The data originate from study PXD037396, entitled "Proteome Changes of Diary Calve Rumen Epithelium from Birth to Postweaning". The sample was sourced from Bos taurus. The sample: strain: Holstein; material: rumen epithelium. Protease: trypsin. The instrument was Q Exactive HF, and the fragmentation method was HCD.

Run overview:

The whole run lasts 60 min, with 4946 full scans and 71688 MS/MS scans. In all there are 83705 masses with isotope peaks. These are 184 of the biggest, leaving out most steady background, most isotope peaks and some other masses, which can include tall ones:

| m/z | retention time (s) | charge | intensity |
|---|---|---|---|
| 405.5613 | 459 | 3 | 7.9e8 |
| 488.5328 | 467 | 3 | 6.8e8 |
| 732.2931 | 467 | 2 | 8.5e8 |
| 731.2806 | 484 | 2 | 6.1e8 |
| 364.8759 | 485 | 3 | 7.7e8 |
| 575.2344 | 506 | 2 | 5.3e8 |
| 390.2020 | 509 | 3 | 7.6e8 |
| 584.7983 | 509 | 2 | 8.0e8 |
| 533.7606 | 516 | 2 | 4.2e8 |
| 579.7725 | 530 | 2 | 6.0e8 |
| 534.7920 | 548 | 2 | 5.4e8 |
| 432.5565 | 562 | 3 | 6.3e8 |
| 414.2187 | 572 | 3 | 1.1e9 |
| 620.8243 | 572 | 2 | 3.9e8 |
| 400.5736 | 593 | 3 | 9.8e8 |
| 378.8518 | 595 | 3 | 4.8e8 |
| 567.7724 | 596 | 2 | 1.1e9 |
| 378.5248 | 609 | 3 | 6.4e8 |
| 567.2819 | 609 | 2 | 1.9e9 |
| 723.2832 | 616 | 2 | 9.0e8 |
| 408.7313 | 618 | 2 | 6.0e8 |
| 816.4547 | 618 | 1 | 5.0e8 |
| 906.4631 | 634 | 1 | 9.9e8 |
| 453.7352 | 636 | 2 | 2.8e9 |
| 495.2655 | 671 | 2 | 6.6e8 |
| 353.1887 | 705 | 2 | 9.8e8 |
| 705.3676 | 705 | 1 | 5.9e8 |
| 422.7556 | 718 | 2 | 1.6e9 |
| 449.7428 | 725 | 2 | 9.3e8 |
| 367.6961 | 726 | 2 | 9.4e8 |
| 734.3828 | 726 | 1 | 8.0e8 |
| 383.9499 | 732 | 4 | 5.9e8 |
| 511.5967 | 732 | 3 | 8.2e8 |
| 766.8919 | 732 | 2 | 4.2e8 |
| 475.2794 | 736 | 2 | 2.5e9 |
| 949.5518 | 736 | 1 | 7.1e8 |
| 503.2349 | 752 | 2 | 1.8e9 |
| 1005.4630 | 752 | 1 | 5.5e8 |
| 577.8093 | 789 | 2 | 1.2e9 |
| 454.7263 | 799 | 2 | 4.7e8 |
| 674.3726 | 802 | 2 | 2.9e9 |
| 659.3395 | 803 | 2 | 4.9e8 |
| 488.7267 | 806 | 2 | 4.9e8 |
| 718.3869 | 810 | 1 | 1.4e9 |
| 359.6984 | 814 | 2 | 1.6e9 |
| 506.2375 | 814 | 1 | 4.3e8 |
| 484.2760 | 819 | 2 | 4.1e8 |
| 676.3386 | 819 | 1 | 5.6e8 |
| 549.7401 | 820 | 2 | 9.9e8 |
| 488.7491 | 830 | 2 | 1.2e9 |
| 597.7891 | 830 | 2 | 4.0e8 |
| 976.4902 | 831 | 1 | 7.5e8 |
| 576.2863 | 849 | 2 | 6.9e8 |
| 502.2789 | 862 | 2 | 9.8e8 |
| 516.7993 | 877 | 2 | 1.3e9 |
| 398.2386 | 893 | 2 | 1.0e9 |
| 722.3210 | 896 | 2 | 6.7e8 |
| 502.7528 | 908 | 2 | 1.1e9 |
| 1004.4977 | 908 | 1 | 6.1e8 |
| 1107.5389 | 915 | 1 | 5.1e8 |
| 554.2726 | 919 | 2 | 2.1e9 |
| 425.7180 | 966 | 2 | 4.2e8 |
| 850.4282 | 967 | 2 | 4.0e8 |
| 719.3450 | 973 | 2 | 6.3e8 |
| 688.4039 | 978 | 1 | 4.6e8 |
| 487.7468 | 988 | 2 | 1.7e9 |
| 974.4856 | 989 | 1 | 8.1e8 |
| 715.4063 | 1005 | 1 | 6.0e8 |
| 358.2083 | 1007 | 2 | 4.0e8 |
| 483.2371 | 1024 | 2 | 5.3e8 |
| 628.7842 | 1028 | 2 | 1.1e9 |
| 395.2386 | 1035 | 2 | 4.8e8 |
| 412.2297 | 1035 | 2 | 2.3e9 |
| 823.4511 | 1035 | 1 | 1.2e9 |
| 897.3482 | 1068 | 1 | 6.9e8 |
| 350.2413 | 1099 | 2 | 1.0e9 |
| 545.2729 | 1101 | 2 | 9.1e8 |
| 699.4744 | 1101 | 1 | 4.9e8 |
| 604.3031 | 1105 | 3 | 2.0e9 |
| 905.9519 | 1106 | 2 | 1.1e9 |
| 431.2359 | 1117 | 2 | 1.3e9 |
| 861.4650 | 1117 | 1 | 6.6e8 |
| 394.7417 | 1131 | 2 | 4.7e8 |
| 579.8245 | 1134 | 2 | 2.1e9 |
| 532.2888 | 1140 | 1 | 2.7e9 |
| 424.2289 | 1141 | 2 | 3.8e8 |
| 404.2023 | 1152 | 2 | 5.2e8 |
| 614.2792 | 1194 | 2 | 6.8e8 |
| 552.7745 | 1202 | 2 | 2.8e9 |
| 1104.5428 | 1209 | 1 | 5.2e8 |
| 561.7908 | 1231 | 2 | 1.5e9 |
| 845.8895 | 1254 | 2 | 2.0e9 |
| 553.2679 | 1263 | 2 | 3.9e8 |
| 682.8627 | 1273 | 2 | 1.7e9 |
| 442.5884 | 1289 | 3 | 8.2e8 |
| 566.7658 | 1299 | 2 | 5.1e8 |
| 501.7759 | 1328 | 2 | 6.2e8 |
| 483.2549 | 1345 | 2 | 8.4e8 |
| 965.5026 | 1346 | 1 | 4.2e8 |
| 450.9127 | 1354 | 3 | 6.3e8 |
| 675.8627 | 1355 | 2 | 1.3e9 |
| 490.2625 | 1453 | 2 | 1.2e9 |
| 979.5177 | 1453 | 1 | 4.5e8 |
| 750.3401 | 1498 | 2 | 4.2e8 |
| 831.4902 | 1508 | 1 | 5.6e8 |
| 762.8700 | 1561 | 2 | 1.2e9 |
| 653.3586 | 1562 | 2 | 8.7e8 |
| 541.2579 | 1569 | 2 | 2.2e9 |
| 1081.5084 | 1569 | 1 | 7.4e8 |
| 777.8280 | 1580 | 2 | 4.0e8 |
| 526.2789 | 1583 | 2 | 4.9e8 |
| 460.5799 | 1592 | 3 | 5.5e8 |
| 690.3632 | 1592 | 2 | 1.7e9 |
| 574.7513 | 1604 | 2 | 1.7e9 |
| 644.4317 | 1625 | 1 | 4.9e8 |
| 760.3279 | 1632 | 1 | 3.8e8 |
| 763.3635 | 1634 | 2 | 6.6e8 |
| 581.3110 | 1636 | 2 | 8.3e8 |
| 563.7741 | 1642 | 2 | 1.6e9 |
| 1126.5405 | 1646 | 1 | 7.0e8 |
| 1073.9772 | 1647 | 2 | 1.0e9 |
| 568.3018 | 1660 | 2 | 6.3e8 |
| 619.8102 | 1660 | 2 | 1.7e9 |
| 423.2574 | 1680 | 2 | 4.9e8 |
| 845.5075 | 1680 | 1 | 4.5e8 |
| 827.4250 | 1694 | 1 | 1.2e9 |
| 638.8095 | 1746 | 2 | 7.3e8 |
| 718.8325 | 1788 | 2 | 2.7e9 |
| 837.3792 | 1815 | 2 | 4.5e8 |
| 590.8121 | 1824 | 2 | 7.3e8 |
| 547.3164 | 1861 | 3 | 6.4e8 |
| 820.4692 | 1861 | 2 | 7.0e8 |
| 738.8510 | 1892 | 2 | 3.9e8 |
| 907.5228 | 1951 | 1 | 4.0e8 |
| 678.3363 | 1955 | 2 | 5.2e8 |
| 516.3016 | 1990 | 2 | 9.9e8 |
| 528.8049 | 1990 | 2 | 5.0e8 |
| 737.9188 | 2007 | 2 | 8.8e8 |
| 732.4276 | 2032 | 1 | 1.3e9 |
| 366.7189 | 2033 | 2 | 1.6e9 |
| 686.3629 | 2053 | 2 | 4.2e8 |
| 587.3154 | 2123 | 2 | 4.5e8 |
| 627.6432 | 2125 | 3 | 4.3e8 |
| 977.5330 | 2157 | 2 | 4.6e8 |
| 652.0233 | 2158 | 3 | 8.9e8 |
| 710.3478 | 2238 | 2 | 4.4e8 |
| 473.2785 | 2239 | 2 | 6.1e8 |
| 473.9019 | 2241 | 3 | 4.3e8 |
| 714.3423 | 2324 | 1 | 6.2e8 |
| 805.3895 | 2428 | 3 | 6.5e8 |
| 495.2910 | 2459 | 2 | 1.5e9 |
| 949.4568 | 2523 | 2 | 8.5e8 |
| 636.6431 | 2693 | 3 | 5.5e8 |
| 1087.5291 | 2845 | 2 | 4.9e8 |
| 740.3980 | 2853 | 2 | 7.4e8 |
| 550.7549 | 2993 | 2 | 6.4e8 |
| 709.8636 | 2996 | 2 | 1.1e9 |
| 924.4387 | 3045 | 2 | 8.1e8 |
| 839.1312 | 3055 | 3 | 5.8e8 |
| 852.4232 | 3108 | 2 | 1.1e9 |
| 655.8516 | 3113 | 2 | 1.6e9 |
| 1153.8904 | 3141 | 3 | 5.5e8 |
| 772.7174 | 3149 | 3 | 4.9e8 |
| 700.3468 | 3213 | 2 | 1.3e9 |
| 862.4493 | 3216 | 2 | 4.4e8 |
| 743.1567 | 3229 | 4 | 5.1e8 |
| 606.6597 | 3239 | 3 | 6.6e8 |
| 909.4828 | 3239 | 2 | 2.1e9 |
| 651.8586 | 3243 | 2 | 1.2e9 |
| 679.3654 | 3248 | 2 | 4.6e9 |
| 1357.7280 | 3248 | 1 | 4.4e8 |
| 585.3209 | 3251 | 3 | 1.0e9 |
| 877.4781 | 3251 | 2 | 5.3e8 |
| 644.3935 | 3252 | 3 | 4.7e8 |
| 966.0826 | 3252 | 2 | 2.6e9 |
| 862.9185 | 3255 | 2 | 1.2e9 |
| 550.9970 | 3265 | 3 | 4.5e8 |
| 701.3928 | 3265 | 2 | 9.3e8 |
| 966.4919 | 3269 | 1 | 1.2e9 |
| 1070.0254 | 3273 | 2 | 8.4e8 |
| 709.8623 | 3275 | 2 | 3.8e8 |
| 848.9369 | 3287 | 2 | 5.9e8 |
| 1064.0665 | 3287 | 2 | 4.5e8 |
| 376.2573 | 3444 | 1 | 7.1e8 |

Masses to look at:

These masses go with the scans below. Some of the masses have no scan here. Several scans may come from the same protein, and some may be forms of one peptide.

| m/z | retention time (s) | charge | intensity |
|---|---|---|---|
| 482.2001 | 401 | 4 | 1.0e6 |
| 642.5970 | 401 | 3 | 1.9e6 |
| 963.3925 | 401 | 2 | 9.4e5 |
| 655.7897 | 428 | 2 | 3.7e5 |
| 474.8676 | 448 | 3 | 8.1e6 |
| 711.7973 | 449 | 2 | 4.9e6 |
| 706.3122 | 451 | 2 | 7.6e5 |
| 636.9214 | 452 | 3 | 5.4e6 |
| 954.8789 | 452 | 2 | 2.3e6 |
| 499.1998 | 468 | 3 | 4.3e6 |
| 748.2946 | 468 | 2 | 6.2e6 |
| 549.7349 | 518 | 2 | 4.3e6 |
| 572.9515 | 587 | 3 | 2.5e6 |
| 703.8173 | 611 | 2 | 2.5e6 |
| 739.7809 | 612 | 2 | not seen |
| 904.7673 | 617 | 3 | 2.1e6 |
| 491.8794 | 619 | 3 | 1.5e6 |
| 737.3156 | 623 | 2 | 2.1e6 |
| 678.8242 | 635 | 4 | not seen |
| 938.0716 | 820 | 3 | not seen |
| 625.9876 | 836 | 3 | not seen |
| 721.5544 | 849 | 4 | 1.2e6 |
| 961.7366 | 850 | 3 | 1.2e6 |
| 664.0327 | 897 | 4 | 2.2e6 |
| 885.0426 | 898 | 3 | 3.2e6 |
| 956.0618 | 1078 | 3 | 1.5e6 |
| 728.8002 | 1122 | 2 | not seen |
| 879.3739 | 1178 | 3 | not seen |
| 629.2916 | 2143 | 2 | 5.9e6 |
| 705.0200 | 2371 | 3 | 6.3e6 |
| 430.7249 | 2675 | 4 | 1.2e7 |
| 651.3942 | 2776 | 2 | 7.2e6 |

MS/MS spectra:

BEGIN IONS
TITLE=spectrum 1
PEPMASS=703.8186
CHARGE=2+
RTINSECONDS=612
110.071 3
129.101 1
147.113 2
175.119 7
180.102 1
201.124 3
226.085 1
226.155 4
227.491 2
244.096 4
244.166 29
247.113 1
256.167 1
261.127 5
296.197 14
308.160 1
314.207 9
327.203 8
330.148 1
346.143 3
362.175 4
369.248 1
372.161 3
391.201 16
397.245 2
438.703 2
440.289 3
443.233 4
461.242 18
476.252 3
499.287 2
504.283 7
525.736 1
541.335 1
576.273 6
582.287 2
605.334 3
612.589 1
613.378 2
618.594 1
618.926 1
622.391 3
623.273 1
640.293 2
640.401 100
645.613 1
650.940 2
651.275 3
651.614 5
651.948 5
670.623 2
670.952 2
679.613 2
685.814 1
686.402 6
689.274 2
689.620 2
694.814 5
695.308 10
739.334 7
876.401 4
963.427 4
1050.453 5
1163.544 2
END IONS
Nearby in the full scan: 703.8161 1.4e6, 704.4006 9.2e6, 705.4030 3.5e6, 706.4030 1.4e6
Best candidate: QDLSSHYGQTDR
Posterior probability: 0.99
Lower-ranked matches: none close
Ion assignments: 175.119: y1 | 391.201: y3 | 576.273: y5 | 739.334: y6 | 876.401: y7 | 438.703: y7 2+ | 963.427: y8 | 1050.453: y9 | 525.736: y9 2+ | 1163.544: y10 | 582.287: y10 2+ | 244.096: b2 | 226.085: b2-H2O | 651.275: b6-NH3 | 694.814: precursor-H2O 2+ | 695.308: precursor-NH3 2+ | 110.071: immonium H

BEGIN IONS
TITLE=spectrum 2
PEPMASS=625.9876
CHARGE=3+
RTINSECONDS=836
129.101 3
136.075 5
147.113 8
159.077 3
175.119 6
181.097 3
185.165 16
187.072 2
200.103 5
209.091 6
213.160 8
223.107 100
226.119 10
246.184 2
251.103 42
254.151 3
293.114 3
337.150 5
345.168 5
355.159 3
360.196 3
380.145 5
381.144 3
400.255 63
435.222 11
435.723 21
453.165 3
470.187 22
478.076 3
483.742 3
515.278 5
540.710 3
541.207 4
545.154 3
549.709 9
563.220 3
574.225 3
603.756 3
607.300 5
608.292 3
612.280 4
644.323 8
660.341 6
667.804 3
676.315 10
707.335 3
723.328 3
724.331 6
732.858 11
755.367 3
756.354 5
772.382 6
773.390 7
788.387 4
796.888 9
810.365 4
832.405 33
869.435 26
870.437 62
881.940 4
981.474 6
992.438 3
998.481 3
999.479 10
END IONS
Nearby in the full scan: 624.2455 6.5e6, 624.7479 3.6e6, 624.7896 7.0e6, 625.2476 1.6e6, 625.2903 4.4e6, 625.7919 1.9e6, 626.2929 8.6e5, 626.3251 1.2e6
Best candidate: LVAQIQQERPPC[+57.0215]HSGR
Posterior probability: 0.99
Lower-ranked matches: none close
Ion assignments: 175.119: y1 | 810.365: y7 | 483.742: y8 2+ | 676.315: y11 2+ | 732.858: y12 2+ | 796.888: y13 2+ | 832.405: y14 2+ | 881.940: y15 2+ | 213.160: b2 | 667.804: y11-NH3 2+ | 185.165: a2
Another precursor seems to contribute: SYEPQEDPGVK, 2+, precursor 624.79. Ions: 147.113: y1 | 251.103: b2 | 380.145: b3 | 400.255: y4 | 515.278: y5 | 644.323: y6 | 772.382: y7 | 869.435: y8 | 998.481: y9

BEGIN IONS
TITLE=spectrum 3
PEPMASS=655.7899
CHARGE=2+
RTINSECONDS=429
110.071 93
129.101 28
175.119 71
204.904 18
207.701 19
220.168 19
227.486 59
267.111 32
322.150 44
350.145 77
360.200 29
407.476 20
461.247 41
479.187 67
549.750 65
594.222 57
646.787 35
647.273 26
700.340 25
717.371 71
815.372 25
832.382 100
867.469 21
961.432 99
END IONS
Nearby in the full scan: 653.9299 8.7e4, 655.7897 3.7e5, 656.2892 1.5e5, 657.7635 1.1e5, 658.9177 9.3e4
Best candidate: [-17.0265]-QTHEDQQTGQR
Posterior probability: 0.99
Lower-ranked matches: none close
Ion assignments: 175.119: y1 | 360.200: y3 | 461.247: y4 | 717.371: y6 | 832.382: y7 | 961.432: y8 | 549.750: y9 2+ | 350.145: b3 | 479.187: b4 | 594.222: b5 | 700.340: y6-NH3 | 815.372: y7-NH3 | 322.150: a3 | 646.787: precursor-H2O 2+ | 647.273: precursor-NH3 2+ | 267.111: int. HE | 110.071: immonium H

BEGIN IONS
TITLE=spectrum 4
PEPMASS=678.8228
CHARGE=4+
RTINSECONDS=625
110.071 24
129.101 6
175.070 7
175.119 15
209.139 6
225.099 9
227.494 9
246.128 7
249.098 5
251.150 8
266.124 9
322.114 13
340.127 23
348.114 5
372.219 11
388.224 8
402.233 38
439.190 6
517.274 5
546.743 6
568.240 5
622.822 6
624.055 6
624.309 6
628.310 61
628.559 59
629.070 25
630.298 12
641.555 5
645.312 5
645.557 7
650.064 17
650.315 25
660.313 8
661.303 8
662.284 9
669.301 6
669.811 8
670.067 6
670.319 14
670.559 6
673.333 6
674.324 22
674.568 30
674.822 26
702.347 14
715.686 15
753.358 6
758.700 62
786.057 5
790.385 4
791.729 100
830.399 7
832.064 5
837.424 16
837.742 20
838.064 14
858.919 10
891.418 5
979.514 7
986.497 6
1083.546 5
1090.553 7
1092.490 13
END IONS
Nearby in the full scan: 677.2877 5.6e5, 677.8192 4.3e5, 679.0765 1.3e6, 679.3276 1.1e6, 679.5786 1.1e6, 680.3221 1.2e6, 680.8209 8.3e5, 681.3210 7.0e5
Best candidate: DSHVEQSGRPGRPSQYTQGQEVNR
Posterior probability: 0.90
Lower-ranked matches: none close
Ion assignments: 175.119: y1 | 388.224: y3 | 517.274: y4 | 702.347: y6 | 830.399: y7 | 858.919: y15 2+ | 715.686: y19 3+ | 758.700: y20 3+ | 791.729: y21 3+ | 837.424: y22 3+ | 650.064: y23 4+ | 340.127: b3 | 439.190: b4 | 568.240: b5 | 891.418: b16 2+ | 628.310: b17 3+ | 322.114: b3-H2O | 645.312: b12-NH3 2+ | 175.070: a2 | 674.324: precursor-H2O 4+ | 674.568: precursor-NH3 4+ | 225.099: int. SH | 110.071: immonium H | 650.315: y23 4+ iso1 | 674.822: precursor-NH3 4+ iso1

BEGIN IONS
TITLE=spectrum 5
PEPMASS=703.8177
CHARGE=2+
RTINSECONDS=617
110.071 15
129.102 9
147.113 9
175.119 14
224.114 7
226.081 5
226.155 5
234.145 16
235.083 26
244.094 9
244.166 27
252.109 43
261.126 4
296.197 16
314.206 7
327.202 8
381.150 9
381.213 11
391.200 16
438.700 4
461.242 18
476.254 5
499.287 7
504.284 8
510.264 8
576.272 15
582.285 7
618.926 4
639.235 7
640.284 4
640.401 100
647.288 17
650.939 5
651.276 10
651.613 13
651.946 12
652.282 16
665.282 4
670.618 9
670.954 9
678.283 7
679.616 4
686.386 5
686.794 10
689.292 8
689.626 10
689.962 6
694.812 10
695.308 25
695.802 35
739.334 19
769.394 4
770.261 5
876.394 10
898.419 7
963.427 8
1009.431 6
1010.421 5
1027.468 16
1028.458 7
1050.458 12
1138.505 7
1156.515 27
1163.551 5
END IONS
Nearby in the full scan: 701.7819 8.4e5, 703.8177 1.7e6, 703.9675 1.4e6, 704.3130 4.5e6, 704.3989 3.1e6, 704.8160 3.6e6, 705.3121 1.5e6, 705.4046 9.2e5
Same precursor as scan 1 and at about the same time. Recurring here: scan 1's y1, y5, y6, y7, y7 2+, y8, y9 and y10.
Best candidate: QDLSSHYGQTDR
Posterior probability: 0.99
Lower-ranked matches: none close
Ion assignments: 175.119: y1 | 576.272: y5 | 739.334: y6 | 876.394: y7 | 438.700: y7 2+ | 963.427: y8 | 1050.458: y9 | 1163.551: y10 | 244.094: b2 | 226.081: b2-H2O | 651.276: b6-NH3 | 694.812: precursor-H2O 2+ | 695.308: precursor-NH3 2+ | 110.071: immonium H

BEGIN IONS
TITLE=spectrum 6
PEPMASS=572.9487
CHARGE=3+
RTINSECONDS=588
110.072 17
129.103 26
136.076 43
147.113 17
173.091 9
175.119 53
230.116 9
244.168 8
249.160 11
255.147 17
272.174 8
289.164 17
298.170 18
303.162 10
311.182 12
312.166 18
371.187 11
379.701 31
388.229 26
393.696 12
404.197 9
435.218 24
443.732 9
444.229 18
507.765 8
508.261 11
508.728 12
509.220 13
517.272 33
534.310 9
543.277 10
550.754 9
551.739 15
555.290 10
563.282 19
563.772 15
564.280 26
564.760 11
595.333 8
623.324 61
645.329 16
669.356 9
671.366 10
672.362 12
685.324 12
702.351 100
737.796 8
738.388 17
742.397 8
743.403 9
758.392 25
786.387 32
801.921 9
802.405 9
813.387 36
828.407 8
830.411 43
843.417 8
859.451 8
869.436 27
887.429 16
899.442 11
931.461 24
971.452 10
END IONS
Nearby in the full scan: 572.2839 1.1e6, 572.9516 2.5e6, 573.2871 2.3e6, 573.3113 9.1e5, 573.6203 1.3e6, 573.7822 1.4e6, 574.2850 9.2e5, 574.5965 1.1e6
Relative to scan 4, this peptide measures about 995.44 Da lighter. Shared peaks include scan 4's y1, y3, y4, y6 and y7. Shifted by that mass, divided by the ion's charge: that scan's b16 2+ to 393.696 (b7 2+ here).
Best candidate: PGRPSQYTQGQEVNR
Posterior probability: 0.99
Lower-ranked matches: none close
Ion assignments: 175.119: y1 | 289.164: y2 | 388.229: y3 | 517.272: y4 | 645.329: y5 | 702.351: y6 | 830.411: y7 | 931.461: y8 | 311.182: b3 | 623.324: b6 | 312.166: b6 2+ | 786.387: b7 | 393.696: b7 2+ | 887.429: b8 | 685.324: y6-NH3 | 813.387: y7-NH3 | 303.162: b6-H2O 2+ | 435.218: b8-H2O 2+ | 595.333: a6 | 758.392: a7 | 136.076: immonium Y

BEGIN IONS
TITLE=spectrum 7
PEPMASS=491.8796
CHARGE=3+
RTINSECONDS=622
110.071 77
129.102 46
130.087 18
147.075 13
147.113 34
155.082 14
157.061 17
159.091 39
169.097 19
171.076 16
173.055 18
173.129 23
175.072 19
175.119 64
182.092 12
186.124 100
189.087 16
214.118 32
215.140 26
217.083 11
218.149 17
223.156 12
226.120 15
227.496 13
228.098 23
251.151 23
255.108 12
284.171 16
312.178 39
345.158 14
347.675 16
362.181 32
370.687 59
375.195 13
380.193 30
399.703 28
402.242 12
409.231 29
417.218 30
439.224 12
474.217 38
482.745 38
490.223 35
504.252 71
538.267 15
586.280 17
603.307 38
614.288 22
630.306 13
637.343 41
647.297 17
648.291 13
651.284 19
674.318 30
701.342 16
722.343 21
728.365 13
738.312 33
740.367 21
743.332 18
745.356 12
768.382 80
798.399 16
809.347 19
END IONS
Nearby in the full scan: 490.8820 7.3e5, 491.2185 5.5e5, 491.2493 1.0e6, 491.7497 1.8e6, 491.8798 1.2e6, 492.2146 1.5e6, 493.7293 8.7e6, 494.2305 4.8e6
Best candidate: QAWESEEDSQHK
Posterior probability: 0.90
Lower-ranked matches: none close
Ion assignments: 147.113: y1 | 284.171: y2 | 614.288: y5 | 743.332: y6 | 129.102: y1-H2O | 130.087: y1-NH3 | 182.092: b2-H2O | 110.071: immonium H | 159.091: immonium W
Another precursor seems to contribute: NVMVEPHR, 2+, precursor 491.25. Ions: 175.119: y1 | 214.118: b2 | 312.178: y2 | 345.158: b3 | 409.231: y3 | 637.343: y5 | 768.382: y6

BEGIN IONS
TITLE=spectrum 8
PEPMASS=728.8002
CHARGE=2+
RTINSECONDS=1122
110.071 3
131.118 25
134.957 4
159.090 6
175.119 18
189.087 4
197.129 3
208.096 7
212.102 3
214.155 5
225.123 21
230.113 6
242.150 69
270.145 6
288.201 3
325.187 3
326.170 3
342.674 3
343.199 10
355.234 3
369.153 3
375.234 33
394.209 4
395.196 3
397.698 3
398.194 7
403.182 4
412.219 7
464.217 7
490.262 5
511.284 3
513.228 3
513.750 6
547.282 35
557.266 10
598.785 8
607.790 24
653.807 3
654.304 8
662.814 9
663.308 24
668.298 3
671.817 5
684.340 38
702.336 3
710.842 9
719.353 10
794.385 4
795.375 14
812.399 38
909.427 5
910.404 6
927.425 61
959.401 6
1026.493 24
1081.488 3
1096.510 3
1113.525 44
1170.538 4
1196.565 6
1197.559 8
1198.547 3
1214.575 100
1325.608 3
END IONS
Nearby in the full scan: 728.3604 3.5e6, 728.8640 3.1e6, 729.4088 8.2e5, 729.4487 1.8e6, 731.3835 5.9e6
Best candidate: [-17.0265]-QAWESEEDSQHK
Posterior probability: 0.60
Lower-ranked matches: anything else (confidence 0.40)
Ion assignments: 959.401: y8 | 369.153: b3 | 110.071: immonium H | 159.090: immonium W

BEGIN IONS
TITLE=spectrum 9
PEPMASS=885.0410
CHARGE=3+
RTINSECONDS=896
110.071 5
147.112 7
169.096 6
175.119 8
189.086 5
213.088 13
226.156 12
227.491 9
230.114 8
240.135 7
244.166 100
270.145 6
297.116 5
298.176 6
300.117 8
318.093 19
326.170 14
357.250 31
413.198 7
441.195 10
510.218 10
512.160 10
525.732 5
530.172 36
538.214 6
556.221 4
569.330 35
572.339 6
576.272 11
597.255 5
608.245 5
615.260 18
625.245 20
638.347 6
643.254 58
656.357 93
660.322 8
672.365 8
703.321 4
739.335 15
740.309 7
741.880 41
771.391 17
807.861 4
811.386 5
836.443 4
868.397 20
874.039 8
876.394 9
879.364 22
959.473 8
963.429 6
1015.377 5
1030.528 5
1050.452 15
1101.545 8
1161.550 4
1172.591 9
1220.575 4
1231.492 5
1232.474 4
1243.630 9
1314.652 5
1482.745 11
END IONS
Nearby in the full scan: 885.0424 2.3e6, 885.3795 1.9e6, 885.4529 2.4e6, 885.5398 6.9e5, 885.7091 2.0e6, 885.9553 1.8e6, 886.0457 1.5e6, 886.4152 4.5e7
Best candidate: QGQSSHYDETDGQGLSSHYGQTDR
Posterior probability: 0.90
Lower-ranked matches: none close
Ion assignments: 175.119: y1 | 576.272: y5 | 739.335: y6 | 876.394: y7 | 963.429: y8 | 1050.452: y9 | 525.732: y9 2+ | 703.321: y13 2+ | 297.116: b3-NH3 | 608.245: b6-NH3 | 1015.377: b9-NH3 | 1231.492: b23-NH3 2+ | 879.364: precursor-NH3 3+ | 110.071: immonium H

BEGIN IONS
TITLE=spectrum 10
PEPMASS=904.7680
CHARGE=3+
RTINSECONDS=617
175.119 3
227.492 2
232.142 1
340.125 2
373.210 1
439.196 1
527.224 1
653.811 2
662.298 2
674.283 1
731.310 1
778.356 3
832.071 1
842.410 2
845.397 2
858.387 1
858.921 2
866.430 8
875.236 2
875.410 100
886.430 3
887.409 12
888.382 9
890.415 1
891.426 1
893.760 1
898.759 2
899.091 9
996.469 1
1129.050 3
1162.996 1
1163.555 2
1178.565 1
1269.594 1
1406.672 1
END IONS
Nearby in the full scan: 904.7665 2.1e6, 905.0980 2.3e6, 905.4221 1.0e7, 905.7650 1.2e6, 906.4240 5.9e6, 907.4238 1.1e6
Same neutral mass as scan 4, in a different charge state and at about the same time. Shared peaks include that scan's b3, b4, b16 2+, y1 and y15 2+.
Best candidate: DSHVEQSGRPGRPSQYTQGQEVNR
Posterior probability: 0.90
Lower-ranked matches: none close
Ion assignments: 175.119: y1 | 1406.672: y12 | 858.921: y15 2+ | 866.430: y23 3+ | 340.125: b3 | 439.196: b4 | 653.811: b12 2+ | 891.426: b16 2+ | 1269.594: b23 2+ | 1129.050: y20-NH3 2+ | 1178.565: y21-NH3 2+ | 898.759: precursor-H2O 3+ | 899.091: precursor-NH3 3+

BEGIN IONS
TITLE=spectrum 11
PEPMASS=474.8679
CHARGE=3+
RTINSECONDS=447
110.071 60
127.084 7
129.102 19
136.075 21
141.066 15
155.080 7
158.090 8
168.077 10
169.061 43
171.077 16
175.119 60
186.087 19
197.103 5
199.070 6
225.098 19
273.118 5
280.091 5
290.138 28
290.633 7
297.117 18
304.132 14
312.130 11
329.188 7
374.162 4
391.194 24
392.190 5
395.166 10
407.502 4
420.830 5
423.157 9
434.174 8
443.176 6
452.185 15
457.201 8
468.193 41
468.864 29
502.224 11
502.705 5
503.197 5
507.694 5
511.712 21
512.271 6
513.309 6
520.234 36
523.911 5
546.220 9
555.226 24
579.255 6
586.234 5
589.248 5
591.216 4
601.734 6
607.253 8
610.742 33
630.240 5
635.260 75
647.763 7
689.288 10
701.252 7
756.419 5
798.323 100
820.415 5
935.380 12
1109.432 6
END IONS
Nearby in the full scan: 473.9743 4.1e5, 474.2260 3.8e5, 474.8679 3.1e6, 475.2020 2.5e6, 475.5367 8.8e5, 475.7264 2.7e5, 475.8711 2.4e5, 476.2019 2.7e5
Best candidate: QGQSSHYDETDR
Posterior probability: 0.99
Lower-ranked matches: none close
Ion assignments: 175.119: y1 | 391.194: y3 | 520.234: y4 | 635.260: y5 | 798.323: y6 | 935.380: y7 | 468.193: y7 2+ | 511.712: y8 2+ | 1109.432: y9 | 555.226: y9 2+ | 647.763: y11 2+ | 186.087: b2 | 452.185: b8 2+ | 273.118: y2-NH3 | 374.162: y3-NH3 | 502.224: y4-H2O | 502.705: y8-H2O 2+ | 503.197: y8-NH3 2+ | 546.220: y9-H2O 2+ | 610.742: y10-NH3 2+ | 168.077: b2-H2O | 169.061: b2-NH3 | 297.117: b3-NH3 | 607.253: b6-H2O | 304.132: b6-H2O 2+ | 443.176: b8-H2O 2+ | 507.694: b9-H2O 2+ | 158.090: a2 | 468.864: precursor-H2O 3+ | 197.103: int. SH-CO | 225.098: int. SH | 312.130: int. SSH | 110.071: immonium H | 136.075: immonium Y

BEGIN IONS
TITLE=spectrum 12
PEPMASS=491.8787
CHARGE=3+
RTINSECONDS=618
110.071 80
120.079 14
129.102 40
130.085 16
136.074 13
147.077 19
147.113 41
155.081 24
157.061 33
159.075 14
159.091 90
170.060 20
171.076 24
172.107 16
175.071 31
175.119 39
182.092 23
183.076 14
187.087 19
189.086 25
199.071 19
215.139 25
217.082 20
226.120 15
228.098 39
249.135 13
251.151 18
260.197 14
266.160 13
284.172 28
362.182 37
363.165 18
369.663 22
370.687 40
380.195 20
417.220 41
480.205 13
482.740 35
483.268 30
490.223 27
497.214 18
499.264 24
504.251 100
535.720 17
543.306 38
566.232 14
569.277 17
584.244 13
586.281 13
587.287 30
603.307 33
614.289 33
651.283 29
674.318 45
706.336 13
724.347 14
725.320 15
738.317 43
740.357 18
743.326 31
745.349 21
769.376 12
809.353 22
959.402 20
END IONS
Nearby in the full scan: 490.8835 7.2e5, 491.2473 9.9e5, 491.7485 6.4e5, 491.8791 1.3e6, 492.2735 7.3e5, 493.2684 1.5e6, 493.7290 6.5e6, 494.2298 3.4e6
Same precursor as scan 7 and at about the same time. Shared peaks include scan 7's y1, y2, y5 and y6.
Best candidate: QAWESEEDSQHK
Posterior probability: 0.99
Lower-ranked matches: none close
Ion assignments: 147.113: y1 | 284.172: y2 | 499.264: y4 | 614.289: y5 | 743.326: y6 | 959.402: y8 | 480.205: y8 2+ | 129.102: y1-H2O | 130.085: y1-NH3 | 266.160: y2-H2O | 725.320: y6-H2O | 363.165: y6-H2O 2+ | 535.720: y9-H2O 2+ | 182.092: b2-H2O | 183.076: b2-NH3 | 497.214: b4-H2O | 584.244: b5-H2O | 172.107: a2 | 110.071: immonium H | 159.091: immonium W

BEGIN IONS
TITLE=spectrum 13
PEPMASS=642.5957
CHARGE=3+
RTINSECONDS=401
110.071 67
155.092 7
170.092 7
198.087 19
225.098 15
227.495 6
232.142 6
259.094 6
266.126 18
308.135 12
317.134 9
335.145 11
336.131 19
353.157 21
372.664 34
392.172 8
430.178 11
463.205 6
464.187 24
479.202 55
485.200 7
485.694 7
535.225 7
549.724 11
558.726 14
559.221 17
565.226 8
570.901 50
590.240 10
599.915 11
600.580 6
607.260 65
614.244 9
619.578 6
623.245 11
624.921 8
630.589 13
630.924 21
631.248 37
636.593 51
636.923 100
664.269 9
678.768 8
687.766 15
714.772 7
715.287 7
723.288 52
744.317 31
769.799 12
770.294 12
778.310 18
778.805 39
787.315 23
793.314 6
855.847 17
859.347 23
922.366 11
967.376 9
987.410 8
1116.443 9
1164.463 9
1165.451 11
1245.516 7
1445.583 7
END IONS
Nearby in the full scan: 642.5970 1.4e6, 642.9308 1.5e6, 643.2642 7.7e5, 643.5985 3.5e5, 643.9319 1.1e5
Best candidate: QSHQAEEEQDHQSC[+57.0215]GR
Posterior probability: 0.99
Lower-ranked matches: none close
Ion assignments: 232.142: y2 | 392.172: y3 | 479.202: y4 | 607.260: y5 | 744.317: y6 | 372.664: y6 2+ | 859.347: y7 | 430.178: y7 2+ | 987.410: y8 | 1116.443: y9 | 558.726: y9 2+ | 623.245: y10 2+ | 687.766: y11 2+ | 1445.583: y12 | 723.288: y12 2+ | 787.315: y13 2+ | 855.847: y14 2+ | 570.901: y14 3+ | 599.915: y15 3+ | 353.157: b3 | 590.240: y5-NH3 | 485.200: y8-H2O 2+ | 485.694: y8-NH3 2+ | 549.724: y9-H2O 2+ | 614.244: y10-H2O 2+ | 678.768: y11-H2O 2+ | 714.772: y12-NH3 2+ | 778.310: y13-H2O 2+ | 778.805: y13-NH3 2+ | 198.087: b2-H2O | 335.145: b3-H2O | 336.131: b3-NH3 | 463.205: b4-H2O | 464.187: b4-NH3 | 535.225: b5-NH3 | 664.269: b6-NH3 | 793.314: b7-NH3 | 922.366: b8-NH3 | 1164.463: b10-H2O | 1165.451: b10-NH3 | 715.287: b12-H2O 2+ | 636.593: precursor-H2O 3+ | 636.923: precursor-NH3 3+ | 225.098: int. SH | 259.094: int. EE | 266.126: int. HQ | 110.071: immonium H

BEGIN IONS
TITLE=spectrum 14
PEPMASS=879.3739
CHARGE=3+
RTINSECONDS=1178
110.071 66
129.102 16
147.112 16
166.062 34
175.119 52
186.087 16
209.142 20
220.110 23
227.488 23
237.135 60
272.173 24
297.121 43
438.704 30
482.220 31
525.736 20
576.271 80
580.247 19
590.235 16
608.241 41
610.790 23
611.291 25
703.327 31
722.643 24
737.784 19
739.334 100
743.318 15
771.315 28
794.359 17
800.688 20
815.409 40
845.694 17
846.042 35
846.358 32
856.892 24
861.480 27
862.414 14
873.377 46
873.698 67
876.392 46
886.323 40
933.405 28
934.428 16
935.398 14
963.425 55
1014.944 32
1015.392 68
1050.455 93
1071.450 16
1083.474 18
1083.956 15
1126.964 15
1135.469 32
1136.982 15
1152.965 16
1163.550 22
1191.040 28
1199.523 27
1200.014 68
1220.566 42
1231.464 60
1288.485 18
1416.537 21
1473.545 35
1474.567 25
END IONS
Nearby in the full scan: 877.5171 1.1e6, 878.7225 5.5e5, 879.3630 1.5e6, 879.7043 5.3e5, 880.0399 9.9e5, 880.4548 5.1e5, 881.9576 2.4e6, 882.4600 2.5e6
Compared with scan 9, the neutral mass is about 17.00 Da lighter. The peaks in common include scan 9's y1, y5, y6, y7, y8, y9, y9 2+ and y13 2+.
Best candidate: [-17.0265]-QGQSSHYDETDGQGLSSHYGQTDR
Posterior probability: 0.90
Lower-ranked matches: none close
Ion assignments: 175.119: y1 | 576.271: y5 | 739.334: y6 | 876.392: y7 | 438.704: y7 2+ | 963.425: y8 | 482.220: y8 2+ | 1050.455: y9 | 525.736: y9 2+ | 1163.550: y10 | 1220.566: y11 | 610.790: y11 2+ | 703.327: y13 2+ | 933.405: y17 2+ | 1014.944: y18 2+ | 1083.474: y19 2+ | 1126.964: y20 2+ | 297.121: b3 | 608.241: b6 | 771.315: b7 | 886.323: b8 | 1015.392: b9 | 1231.464: b11 | 1288.485: b12 | 1416.537: b13 | 1473.545: b14 | 590.235: b6-H2O | 580.247: a6 | 743.318: a7 | 873.377: precursor-H2O 3+ | 873.698: precursor-NH3 3+ | 186.087: int. GQ | 110.071: immonium H | 611.291: y11 2+ iso1

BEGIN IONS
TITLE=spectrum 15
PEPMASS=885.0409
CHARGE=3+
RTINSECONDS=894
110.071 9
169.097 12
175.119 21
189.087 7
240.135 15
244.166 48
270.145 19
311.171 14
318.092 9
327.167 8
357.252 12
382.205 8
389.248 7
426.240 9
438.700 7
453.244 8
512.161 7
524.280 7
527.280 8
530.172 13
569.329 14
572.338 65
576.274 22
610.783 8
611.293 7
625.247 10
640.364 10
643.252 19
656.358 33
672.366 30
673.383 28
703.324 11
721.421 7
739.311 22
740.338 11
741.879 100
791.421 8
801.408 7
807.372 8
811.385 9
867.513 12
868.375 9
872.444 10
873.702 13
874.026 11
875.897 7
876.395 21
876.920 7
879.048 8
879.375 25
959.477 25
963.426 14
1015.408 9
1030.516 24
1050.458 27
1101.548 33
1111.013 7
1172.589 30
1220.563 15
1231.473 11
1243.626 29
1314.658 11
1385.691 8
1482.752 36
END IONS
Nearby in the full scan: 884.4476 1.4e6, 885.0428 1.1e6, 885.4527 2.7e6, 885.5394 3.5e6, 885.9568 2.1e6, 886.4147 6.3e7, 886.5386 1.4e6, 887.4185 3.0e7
The same precursor as scan 9 and at about the same time. Recurring here: that scan's y1, y5, y7, y8, y9 and y13 2+.
Best candidate: QGQSSHYDETDGQGLSSHYGQTDR
Posterior probability: 0.90
Lower-ranked matches: none close
Ion assignments: 175.119: y1 | 576.274: y5 | 876.395: y7 | 438.700: y7 2+ | 963.426: y8 | 1050.458: y9 | 1220.563: y11 | 610.783: y11 2+ | 703.324: y13 2+ | 110.071: immonium H

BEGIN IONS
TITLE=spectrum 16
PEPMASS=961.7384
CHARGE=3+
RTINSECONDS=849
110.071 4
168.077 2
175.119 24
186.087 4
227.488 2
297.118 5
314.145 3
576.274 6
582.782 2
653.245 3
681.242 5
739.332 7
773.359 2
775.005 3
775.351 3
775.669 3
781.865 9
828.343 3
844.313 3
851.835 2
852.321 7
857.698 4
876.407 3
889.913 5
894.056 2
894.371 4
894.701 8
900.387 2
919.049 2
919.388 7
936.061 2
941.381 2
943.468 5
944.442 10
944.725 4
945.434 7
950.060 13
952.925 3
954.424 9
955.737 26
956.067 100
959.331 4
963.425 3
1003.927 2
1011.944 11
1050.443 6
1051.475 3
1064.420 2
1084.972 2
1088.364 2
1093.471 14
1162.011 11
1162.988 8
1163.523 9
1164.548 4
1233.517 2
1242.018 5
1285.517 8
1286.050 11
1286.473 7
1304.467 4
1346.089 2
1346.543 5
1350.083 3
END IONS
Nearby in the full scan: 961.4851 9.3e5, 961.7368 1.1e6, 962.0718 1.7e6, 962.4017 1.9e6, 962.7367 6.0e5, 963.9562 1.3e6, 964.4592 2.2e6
Relative to scan 1, this peptide measures about 1476.57 Da heavier. Recurring here: scan 1's y1, y5, y6, y7, y8, y9 and y10.
Best candidate: QGQSC[+57.0215]HYDETDRQDLSSHYGQTDR
Posterior probability: 0.99
Lower-ranked matches: none close
Ion assignments: 175.119: y1 | 576.274: y5 | 739.332: y6 | 876.407: y7 | 963.425: y8 | 1050.443: y9 | 1163.523: y10 | 781.865: y13 2+ | 889.913: y15 2+ | 954.424: y16 2+ | 1011.944: y17 2+ | 1093.471: y18 2+ | 1162.011: y19 2+ | 1242.018: y20 2+ | 1285.517: y21 2+ | 919.049: y23 3+ | 186.087: b2 | 314.145: b3 | 945.434: y8-H2O | 773.359: y13-NH3 2+ | 1084.972: y18-NH3 2+ | 1233.517: y20-NH3 2+ | 168.077: b2-H2O | 297.118: b3-NH3 | 681.242: b6-NH3 | 844.313: b7-NH3 | 959.331: b8-NH3 | 1088.364: b9-NH3 | 1304.467: b11-NH3 | 851.835: b14-H2O 2+ | 852.321: b14-NH3 2+ | 1064.420: b18-NH3 2+ | 1346.543: b23-NH3 2+ | 955.737: precursor-H2O 3+ | 956.067: precursor-NH3 3+ | 110.071: immonium H | 919.388: y23 3+ iso1

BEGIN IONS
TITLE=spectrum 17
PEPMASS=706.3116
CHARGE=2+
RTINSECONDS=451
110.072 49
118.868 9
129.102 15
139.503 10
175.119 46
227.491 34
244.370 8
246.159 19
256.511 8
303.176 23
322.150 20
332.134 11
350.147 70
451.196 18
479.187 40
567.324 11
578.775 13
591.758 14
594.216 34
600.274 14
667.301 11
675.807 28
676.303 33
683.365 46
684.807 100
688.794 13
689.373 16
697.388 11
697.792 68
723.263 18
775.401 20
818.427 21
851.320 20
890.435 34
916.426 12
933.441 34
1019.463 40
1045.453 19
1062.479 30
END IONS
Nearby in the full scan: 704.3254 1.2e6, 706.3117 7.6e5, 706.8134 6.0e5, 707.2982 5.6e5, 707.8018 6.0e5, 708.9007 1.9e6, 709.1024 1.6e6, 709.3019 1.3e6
Best candidate: [-17.0265]-QTHEDEETRQR
Posterior probability: 0.99
Lower-ranked matches: none close
Ion assignments: 175.119: y1 | 303.176: y2 | 689.373: y5 | 818.427: y6 | 933.441: y7 | 1062.479: y8 | 600.274: y9 2+ | 350.147: b3 | 479.187: b4 | 594.216: b5 | 723.263: b6 | 916.426: y7-NH3 | 1045.453: y8-NH3 | 591.758: y9-NH3 2+ | 332.134: b3-H2O | 322.150: a3 | 451.196: a4 | 697.792: precursor-NH3 2+ | 110.072: immonium H

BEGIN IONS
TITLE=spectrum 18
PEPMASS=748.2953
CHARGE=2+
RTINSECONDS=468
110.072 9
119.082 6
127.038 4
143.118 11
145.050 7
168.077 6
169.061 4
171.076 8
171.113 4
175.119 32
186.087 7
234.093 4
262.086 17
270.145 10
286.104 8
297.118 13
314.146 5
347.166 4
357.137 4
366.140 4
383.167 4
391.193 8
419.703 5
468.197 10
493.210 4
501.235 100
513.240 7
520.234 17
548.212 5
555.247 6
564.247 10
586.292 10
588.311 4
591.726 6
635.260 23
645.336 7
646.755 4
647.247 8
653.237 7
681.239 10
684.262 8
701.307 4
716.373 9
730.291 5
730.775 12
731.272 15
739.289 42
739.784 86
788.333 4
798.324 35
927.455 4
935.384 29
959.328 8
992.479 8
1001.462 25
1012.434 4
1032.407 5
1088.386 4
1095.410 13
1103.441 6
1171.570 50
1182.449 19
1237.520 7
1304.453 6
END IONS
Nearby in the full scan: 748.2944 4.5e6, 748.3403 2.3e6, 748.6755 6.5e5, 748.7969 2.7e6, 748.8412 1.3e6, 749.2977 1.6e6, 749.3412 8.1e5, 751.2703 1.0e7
Compared with scan 16, this peptide measures about 1387.62 Da lighter. Recurring here: scan 16's b2, b3 and y1. Moved by the same mass, divided by the ion's charge: scan 16's y19 2+ to 468.197 (y7 2+ here), y20 2+ to 548.212 (y8 2+ here).
Best candidate: QGQSC[+57.0215]HYDETDR
Posterior probability: 0.99
Lower-ranked matches: none close
Ion assignments: 175.119: y1 | 391.193: y3 | 520.234: y4 | 635.260: y5 | 798.324: y6 | 935.384: y7 | 468.197: y7 2+ | 1095.410: y8 | 548.212: y8 2+ | 1182.449: y9 | 591.726: y9 2+ | 684.262: y11 2+ | 186.087: b2 | 314.146: b3 | 646.755: y10-H2O 2+ | 647.247: y10-NH3 2+ | 168.077: b2-H2O | 169.061: b2-NH3 | 297.118: b3-NH3 | 383.167: b4-H2O | 681.239: b6-NH3 | 959.328: b8-NH3 | 1088.386: b9-NH3 | 1304.453: b11-NH3 | 739.289: precursor-H2O 2+ | 739.784: precursor-NH3 2+ | 110.072: immonium H

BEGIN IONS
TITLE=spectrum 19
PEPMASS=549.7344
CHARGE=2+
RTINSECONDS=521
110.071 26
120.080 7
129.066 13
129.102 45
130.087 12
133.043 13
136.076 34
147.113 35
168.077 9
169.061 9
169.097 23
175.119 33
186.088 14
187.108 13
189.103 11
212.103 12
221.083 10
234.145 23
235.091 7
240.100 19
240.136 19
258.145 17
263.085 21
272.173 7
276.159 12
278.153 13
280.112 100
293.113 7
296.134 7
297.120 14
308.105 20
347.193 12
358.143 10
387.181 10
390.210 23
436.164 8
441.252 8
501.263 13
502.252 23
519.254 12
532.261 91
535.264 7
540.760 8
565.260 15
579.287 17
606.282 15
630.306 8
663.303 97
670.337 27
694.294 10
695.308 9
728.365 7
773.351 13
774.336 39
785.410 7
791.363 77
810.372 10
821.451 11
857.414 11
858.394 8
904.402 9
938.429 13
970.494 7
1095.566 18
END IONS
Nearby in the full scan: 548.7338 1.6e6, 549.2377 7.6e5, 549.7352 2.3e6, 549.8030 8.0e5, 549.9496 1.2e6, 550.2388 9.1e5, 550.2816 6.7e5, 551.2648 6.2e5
Best candidate: C[+57.0215]FQGSEGASR
Posterior probability: 0.99
Lower-ranked matches: none close
Ion assignments: 175.119: y1 | 390.210: y4 | 519.254: y5 | 606.282: y6 | 663.303: y7 | 791.363: y8 | 938.429: y9 | 308.105: b2 | 436.164: b3 | 773.351: y8-H2O | 774.336: y8-NH3 | 387.181: y8-H2O 2+ | 133.043: a1 | 280.112: a2 | 120.080: immonium F

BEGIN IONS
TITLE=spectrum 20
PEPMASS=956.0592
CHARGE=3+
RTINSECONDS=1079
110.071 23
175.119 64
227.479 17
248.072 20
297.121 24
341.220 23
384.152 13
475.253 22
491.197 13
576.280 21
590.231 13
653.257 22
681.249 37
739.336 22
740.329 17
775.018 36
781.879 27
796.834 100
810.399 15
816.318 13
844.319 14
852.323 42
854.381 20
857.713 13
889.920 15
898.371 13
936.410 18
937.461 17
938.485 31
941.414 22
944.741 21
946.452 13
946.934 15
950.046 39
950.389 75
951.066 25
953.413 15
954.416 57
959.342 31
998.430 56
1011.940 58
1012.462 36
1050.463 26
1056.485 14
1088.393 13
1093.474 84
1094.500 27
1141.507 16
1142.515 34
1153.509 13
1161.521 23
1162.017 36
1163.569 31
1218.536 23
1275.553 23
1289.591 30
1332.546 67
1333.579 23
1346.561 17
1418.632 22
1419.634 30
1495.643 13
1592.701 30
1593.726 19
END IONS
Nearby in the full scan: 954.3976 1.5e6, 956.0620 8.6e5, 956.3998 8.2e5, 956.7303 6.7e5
Relative to scan 16, this peptide measures about 17.04 Da lighter. The peaks in common include scan 16's y6, y9, y13 2+, y15 2+, y16 2+, y17 2+, y18 2+ and y19 2+.
Best candidate: [-17.0265]-QGQSC[+57.0215]HYDETDRQDLSSHYGQTDR
Posterior probability: 0.99
Lower-ranked matches: none close
Ion assignments: 175.119: y1 | 576.280: y5 | 739.336: y6 | 1050.463: y9 | 781.879: y13 2+ | 889.920: y15 2+ | 954.416: y16 2+ | 1011.940: y17 2+ | 1093.474: y18 2+ | 1162.017: y19 2+ | 297.121: b3 | 384.152: b4 | 681.249: b6 | 844.319: b7 | 959.342: b8 | 1088.393: b9 | 852.323: b14 2+ | 1153.509: y19-NH3 2+ | 816.318: a7 | 950.046: precursor-H2O 3+ | 950.389: precursor-NH3 3+ | 248.072: int. SC[+57.0215] | 110.071: immonium H

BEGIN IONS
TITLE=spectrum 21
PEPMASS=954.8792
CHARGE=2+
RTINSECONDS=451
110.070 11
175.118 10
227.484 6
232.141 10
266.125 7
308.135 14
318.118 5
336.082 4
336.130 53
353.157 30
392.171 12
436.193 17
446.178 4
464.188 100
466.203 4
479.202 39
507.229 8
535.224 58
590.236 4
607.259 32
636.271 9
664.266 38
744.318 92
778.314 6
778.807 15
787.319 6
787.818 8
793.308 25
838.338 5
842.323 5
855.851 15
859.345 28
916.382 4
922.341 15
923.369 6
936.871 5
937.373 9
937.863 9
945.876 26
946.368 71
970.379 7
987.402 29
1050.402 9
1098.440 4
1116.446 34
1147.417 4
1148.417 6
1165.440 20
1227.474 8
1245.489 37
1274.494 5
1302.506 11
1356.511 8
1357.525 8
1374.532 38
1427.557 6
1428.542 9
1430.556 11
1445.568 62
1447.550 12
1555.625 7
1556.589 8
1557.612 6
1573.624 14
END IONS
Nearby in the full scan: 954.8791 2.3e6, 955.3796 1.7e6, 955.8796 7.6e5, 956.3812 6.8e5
Compared with scan 13, this peptide measures about 17.02 Da lighter. Recurring here: scan 13's y5, y6, y7, y8, y9, y12, y13 2+ and y14 2+. Moved by the same mass: that scan's b3 to 336.130.
Best candidate: [-17.0265]-QSHQAEEEQDHQSC[+57.0215]GR
Posterior probability: 0.99
Lower-ranked matches: none close
Ion assignments: 175.118: y1 | 232.141: y2 | 392.171: y3 | 479.202: y4 | 607.259: y5 | 744.318: y6 | 859.345: y7 | 987.402: y8 | 1116.446: y9 | 1245.489: y10 | 1374.532: y11 | 1445.568: y12 | 1573.624: y13 | 787.319: y13 2+ | 855.851: y14 2+ | 336.130: b3 | 464.188: b4 | 535.224: b5 | 664.266: b6 | 793.308: b7 | 1050.402: b9 | 1165.440: b10 | 1302.506: b11 | 1430.556: b12 | 590.236: y5-NH3 | 842.323: y7-NH3 | 970.379: y8-NH3 | 1098.440: y9-H2O | 1227.474: y10-H2O | 1356.511: y11-H2O | 1427.557: y12-H2O | 1428.542: y12-NH3 | 1555.625: y13-H2O | 1556.589: y13-NH3 | 778.314: y13-H2O 2+ | 778.807: y13-NH3 2+ | 318.118: b3-H2O | 446.178: b4-H2O | 1147.417: b10-H2O | 1148.417: b10-NH3 | 308.135: a3 | 436.193: a4 | 507.229: a5 | 636.271: a6 | 1274.494: a11 | 945.876: precursor-H2O 2+ | 946.368: precursor-NH3 2+ | 266.125: int. HQ | 353.157: int. SHQ | 466.203: int. HQAE | 110.070: immonium H | 787.818: y13 2+ iso1 | 1357.525: y11-H2O iso1

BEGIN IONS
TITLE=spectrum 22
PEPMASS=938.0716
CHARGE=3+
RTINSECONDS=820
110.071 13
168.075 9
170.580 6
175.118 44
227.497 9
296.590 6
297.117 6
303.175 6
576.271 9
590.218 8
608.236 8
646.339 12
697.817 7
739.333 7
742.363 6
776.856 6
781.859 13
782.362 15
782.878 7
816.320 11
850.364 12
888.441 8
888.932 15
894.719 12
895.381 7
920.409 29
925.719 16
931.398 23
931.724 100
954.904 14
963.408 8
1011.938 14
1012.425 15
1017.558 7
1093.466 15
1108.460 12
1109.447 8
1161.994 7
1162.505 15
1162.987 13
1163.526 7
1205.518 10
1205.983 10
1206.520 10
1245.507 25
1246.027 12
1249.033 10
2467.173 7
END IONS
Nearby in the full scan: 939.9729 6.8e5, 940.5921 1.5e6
Best candidate: QGQSSHYDETDRQDLSSHYGQTDR picked at isotope +2
Posterior probability: 0.90
Lower-ranked matches: none close
Ion assignments: 175.118: y1 | 576.271: y5 | 739.333: y6 | 1163.526: y10 | 781.859: y13 2+ | 1011.938: y17 2+ | 1093.466: y18 2+ | 1161.994: y19 2+ | 1205.518: y20 2+ | 1249.033: y21 2+ | 894.719: y23 3+ | 168.075: b2-H2O | 297.117: b3-NH3 | 608.236: b6-NH3 | 1109.447: b19-NH3 2+ | 931.398: precursor-H2O 3+ | 931.724: precursor-NH3 3+ | 110.071: immonium H | 782.362: y13 2+ iso1 | 1162.505: y19 2+ iso1

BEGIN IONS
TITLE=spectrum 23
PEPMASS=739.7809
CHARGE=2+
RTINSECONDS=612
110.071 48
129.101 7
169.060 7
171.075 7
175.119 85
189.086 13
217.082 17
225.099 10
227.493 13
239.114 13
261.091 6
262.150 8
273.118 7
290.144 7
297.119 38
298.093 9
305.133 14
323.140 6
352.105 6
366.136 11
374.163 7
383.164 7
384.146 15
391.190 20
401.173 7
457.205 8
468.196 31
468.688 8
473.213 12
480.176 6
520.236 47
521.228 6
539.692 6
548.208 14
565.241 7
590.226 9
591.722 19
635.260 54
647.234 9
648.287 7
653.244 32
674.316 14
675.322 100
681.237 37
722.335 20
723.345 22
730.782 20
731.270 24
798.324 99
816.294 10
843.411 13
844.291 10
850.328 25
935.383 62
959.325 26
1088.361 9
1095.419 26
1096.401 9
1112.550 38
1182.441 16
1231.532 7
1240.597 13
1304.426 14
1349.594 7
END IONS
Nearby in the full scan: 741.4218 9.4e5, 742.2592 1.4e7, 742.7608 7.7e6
Compared with scan 18, this peptide measures about 17.03 Da lighter. Shared peaks include that scan's y5, y6, y7, y7 2+, y8, y8 2+, y9 and y9 2+. Moved by the same mass: that scan's b2 to 169.060, b3 to 297.119.
Best candidate: [-17.0265]-QGQSC[+57.0215]HYDETDR
Posterior probability: 0.99
Lower-ranked matches: none close
Ion assignments: 175.119: y1 | 290.144: y2 | 391.190: y3 | 520.236: y4 | 635.260: y5 | 798.324: y6 | 935.383: y7 | 468.196: y7 2+ | 1095.419: y8 | 548.208: y8 2+ | 1182.441: y9 | 591.722: y9 2+ | 169.060: b2 | 297.119: b3 | 384.146: b4 | 681.237: b6 | 844.291: b7 | 959.325: b8 | 480.176: b8 2+ | 1088.361: b9 | 1304.426: b11 | 273.118: y2-NH3 | 374.163: y3-NH3 | 539.692: y8-NH3 2+ | 647.234: y10-NH3 2+ | 366.136: b4-H2O | 653.244: a6 | 730.782: precursor-H2O 2+ | 731.270: precursor-NH3 2+ | 189.086: int. TD-CO | 217.082: int. TD | 298.093: int. C[+57.0215]H | 110.071: immonium H

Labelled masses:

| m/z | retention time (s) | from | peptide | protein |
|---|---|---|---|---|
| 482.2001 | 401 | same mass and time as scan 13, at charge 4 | QSHQAEEEQDHQSC[+57.0215]GR | RPTN |
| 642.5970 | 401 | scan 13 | QSHQAEEEQDHQSC[+57.0215]GR | RPTN |
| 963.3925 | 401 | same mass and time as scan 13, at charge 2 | QSHQAEEEQDHQSC[+57.0215]GR | RPTN |
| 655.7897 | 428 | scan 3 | [-17.0265]-QTHEDQQTGQR | RPTN |
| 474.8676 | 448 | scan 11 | QGQSSHYDETDR | RPTN |
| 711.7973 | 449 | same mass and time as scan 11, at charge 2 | QGQSSHYDETDR | RPTN |
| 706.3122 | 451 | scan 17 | [-17.0265]-QTHEDEETRQR | RPTN |
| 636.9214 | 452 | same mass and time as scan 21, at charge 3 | [-17.0265]-QSHQAEEEQDHQSC[+57.0215]GR | RPTN |
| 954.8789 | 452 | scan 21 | [-17.0265]-QSHQAEEEQDHQSC[+57.0215]GR | RPTN |
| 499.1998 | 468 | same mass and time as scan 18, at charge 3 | QGQSC[+57.0215]HYDETDR | RPTN |
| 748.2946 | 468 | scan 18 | QGQSC[+57.0215]HYDETDR | RPTN |
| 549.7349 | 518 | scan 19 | C[+57.0215]FQGSEGASR | RPTN |
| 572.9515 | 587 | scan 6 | PGRPSQYTQGQEVNR | RPTN |
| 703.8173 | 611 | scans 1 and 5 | QDLSSHYGQTDR | RPTN |
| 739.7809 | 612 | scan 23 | [-17.0265]-QGQSC[+57.0215]HYDETDR | RPTN |
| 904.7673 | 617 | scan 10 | DSHVEQSGRPGRPSQYTQGQEVNR | RPTN |
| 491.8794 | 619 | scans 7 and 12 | QAWESEEDSQHK | RPTN |
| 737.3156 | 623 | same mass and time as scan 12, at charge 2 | QAWESEEDSQHK | RPTN |
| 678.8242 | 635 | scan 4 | DSHVEQSGRPGRPSQYTQGQEVNR | RPTN |
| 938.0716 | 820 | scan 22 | QGQSSHYDETDRQDLSSHYGQTDR picked at isotope +2 | RPTN |
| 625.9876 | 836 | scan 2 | LVAQIQQERPPC[+57.0215]HSGR | RPTN |
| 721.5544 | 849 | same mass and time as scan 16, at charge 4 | QGQSC[+57.0215]HYDETDRQDLSSHYGQTDR | RPTN |
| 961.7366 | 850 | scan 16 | QGQSC[+57.0215]HYDETDRQDLSSHYGQTDR | RPTN |
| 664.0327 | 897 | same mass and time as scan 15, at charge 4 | QGQSSHYDETDGQGLSSHYGQTDR | RPTN |
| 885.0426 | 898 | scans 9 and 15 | QGQSSHYDETDGQGLSSHYGQTDR | RPTN |
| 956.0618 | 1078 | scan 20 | [-17.0265]-QGQSC[+57.0215]HYDETDRQDLSSHYGQTDR | RPTN |
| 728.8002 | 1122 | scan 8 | [-17.0265]-QAWESEEDSQHK (uncertain) | RPTN, if the peptide is right |
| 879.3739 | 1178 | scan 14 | [-17.0265]-QGQSSHYDETDGQGLSSHYGQTDR | RPTN |
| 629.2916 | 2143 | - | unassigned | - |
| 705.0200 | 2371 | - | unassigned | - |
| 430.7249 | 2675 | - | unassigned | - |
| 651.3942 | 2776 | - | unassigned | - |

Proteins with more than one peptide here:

- Scans 1, 2, 3, 4, 5, 6, 7, 9, 10, 11, 12, 13, 14, 15, 16, 17, 18, 19, 20, 21, 22 and 23: 14 peptides of Repetin (RPTN, A0A3Q1M4I0). These scans cover residues 452-463, 488-511, 560-571, 596-619, 632-655, 783-816, 833-860, 884-899, 929-939 and 999-1009 of its 1236 residues. Scan 8 may belong here too.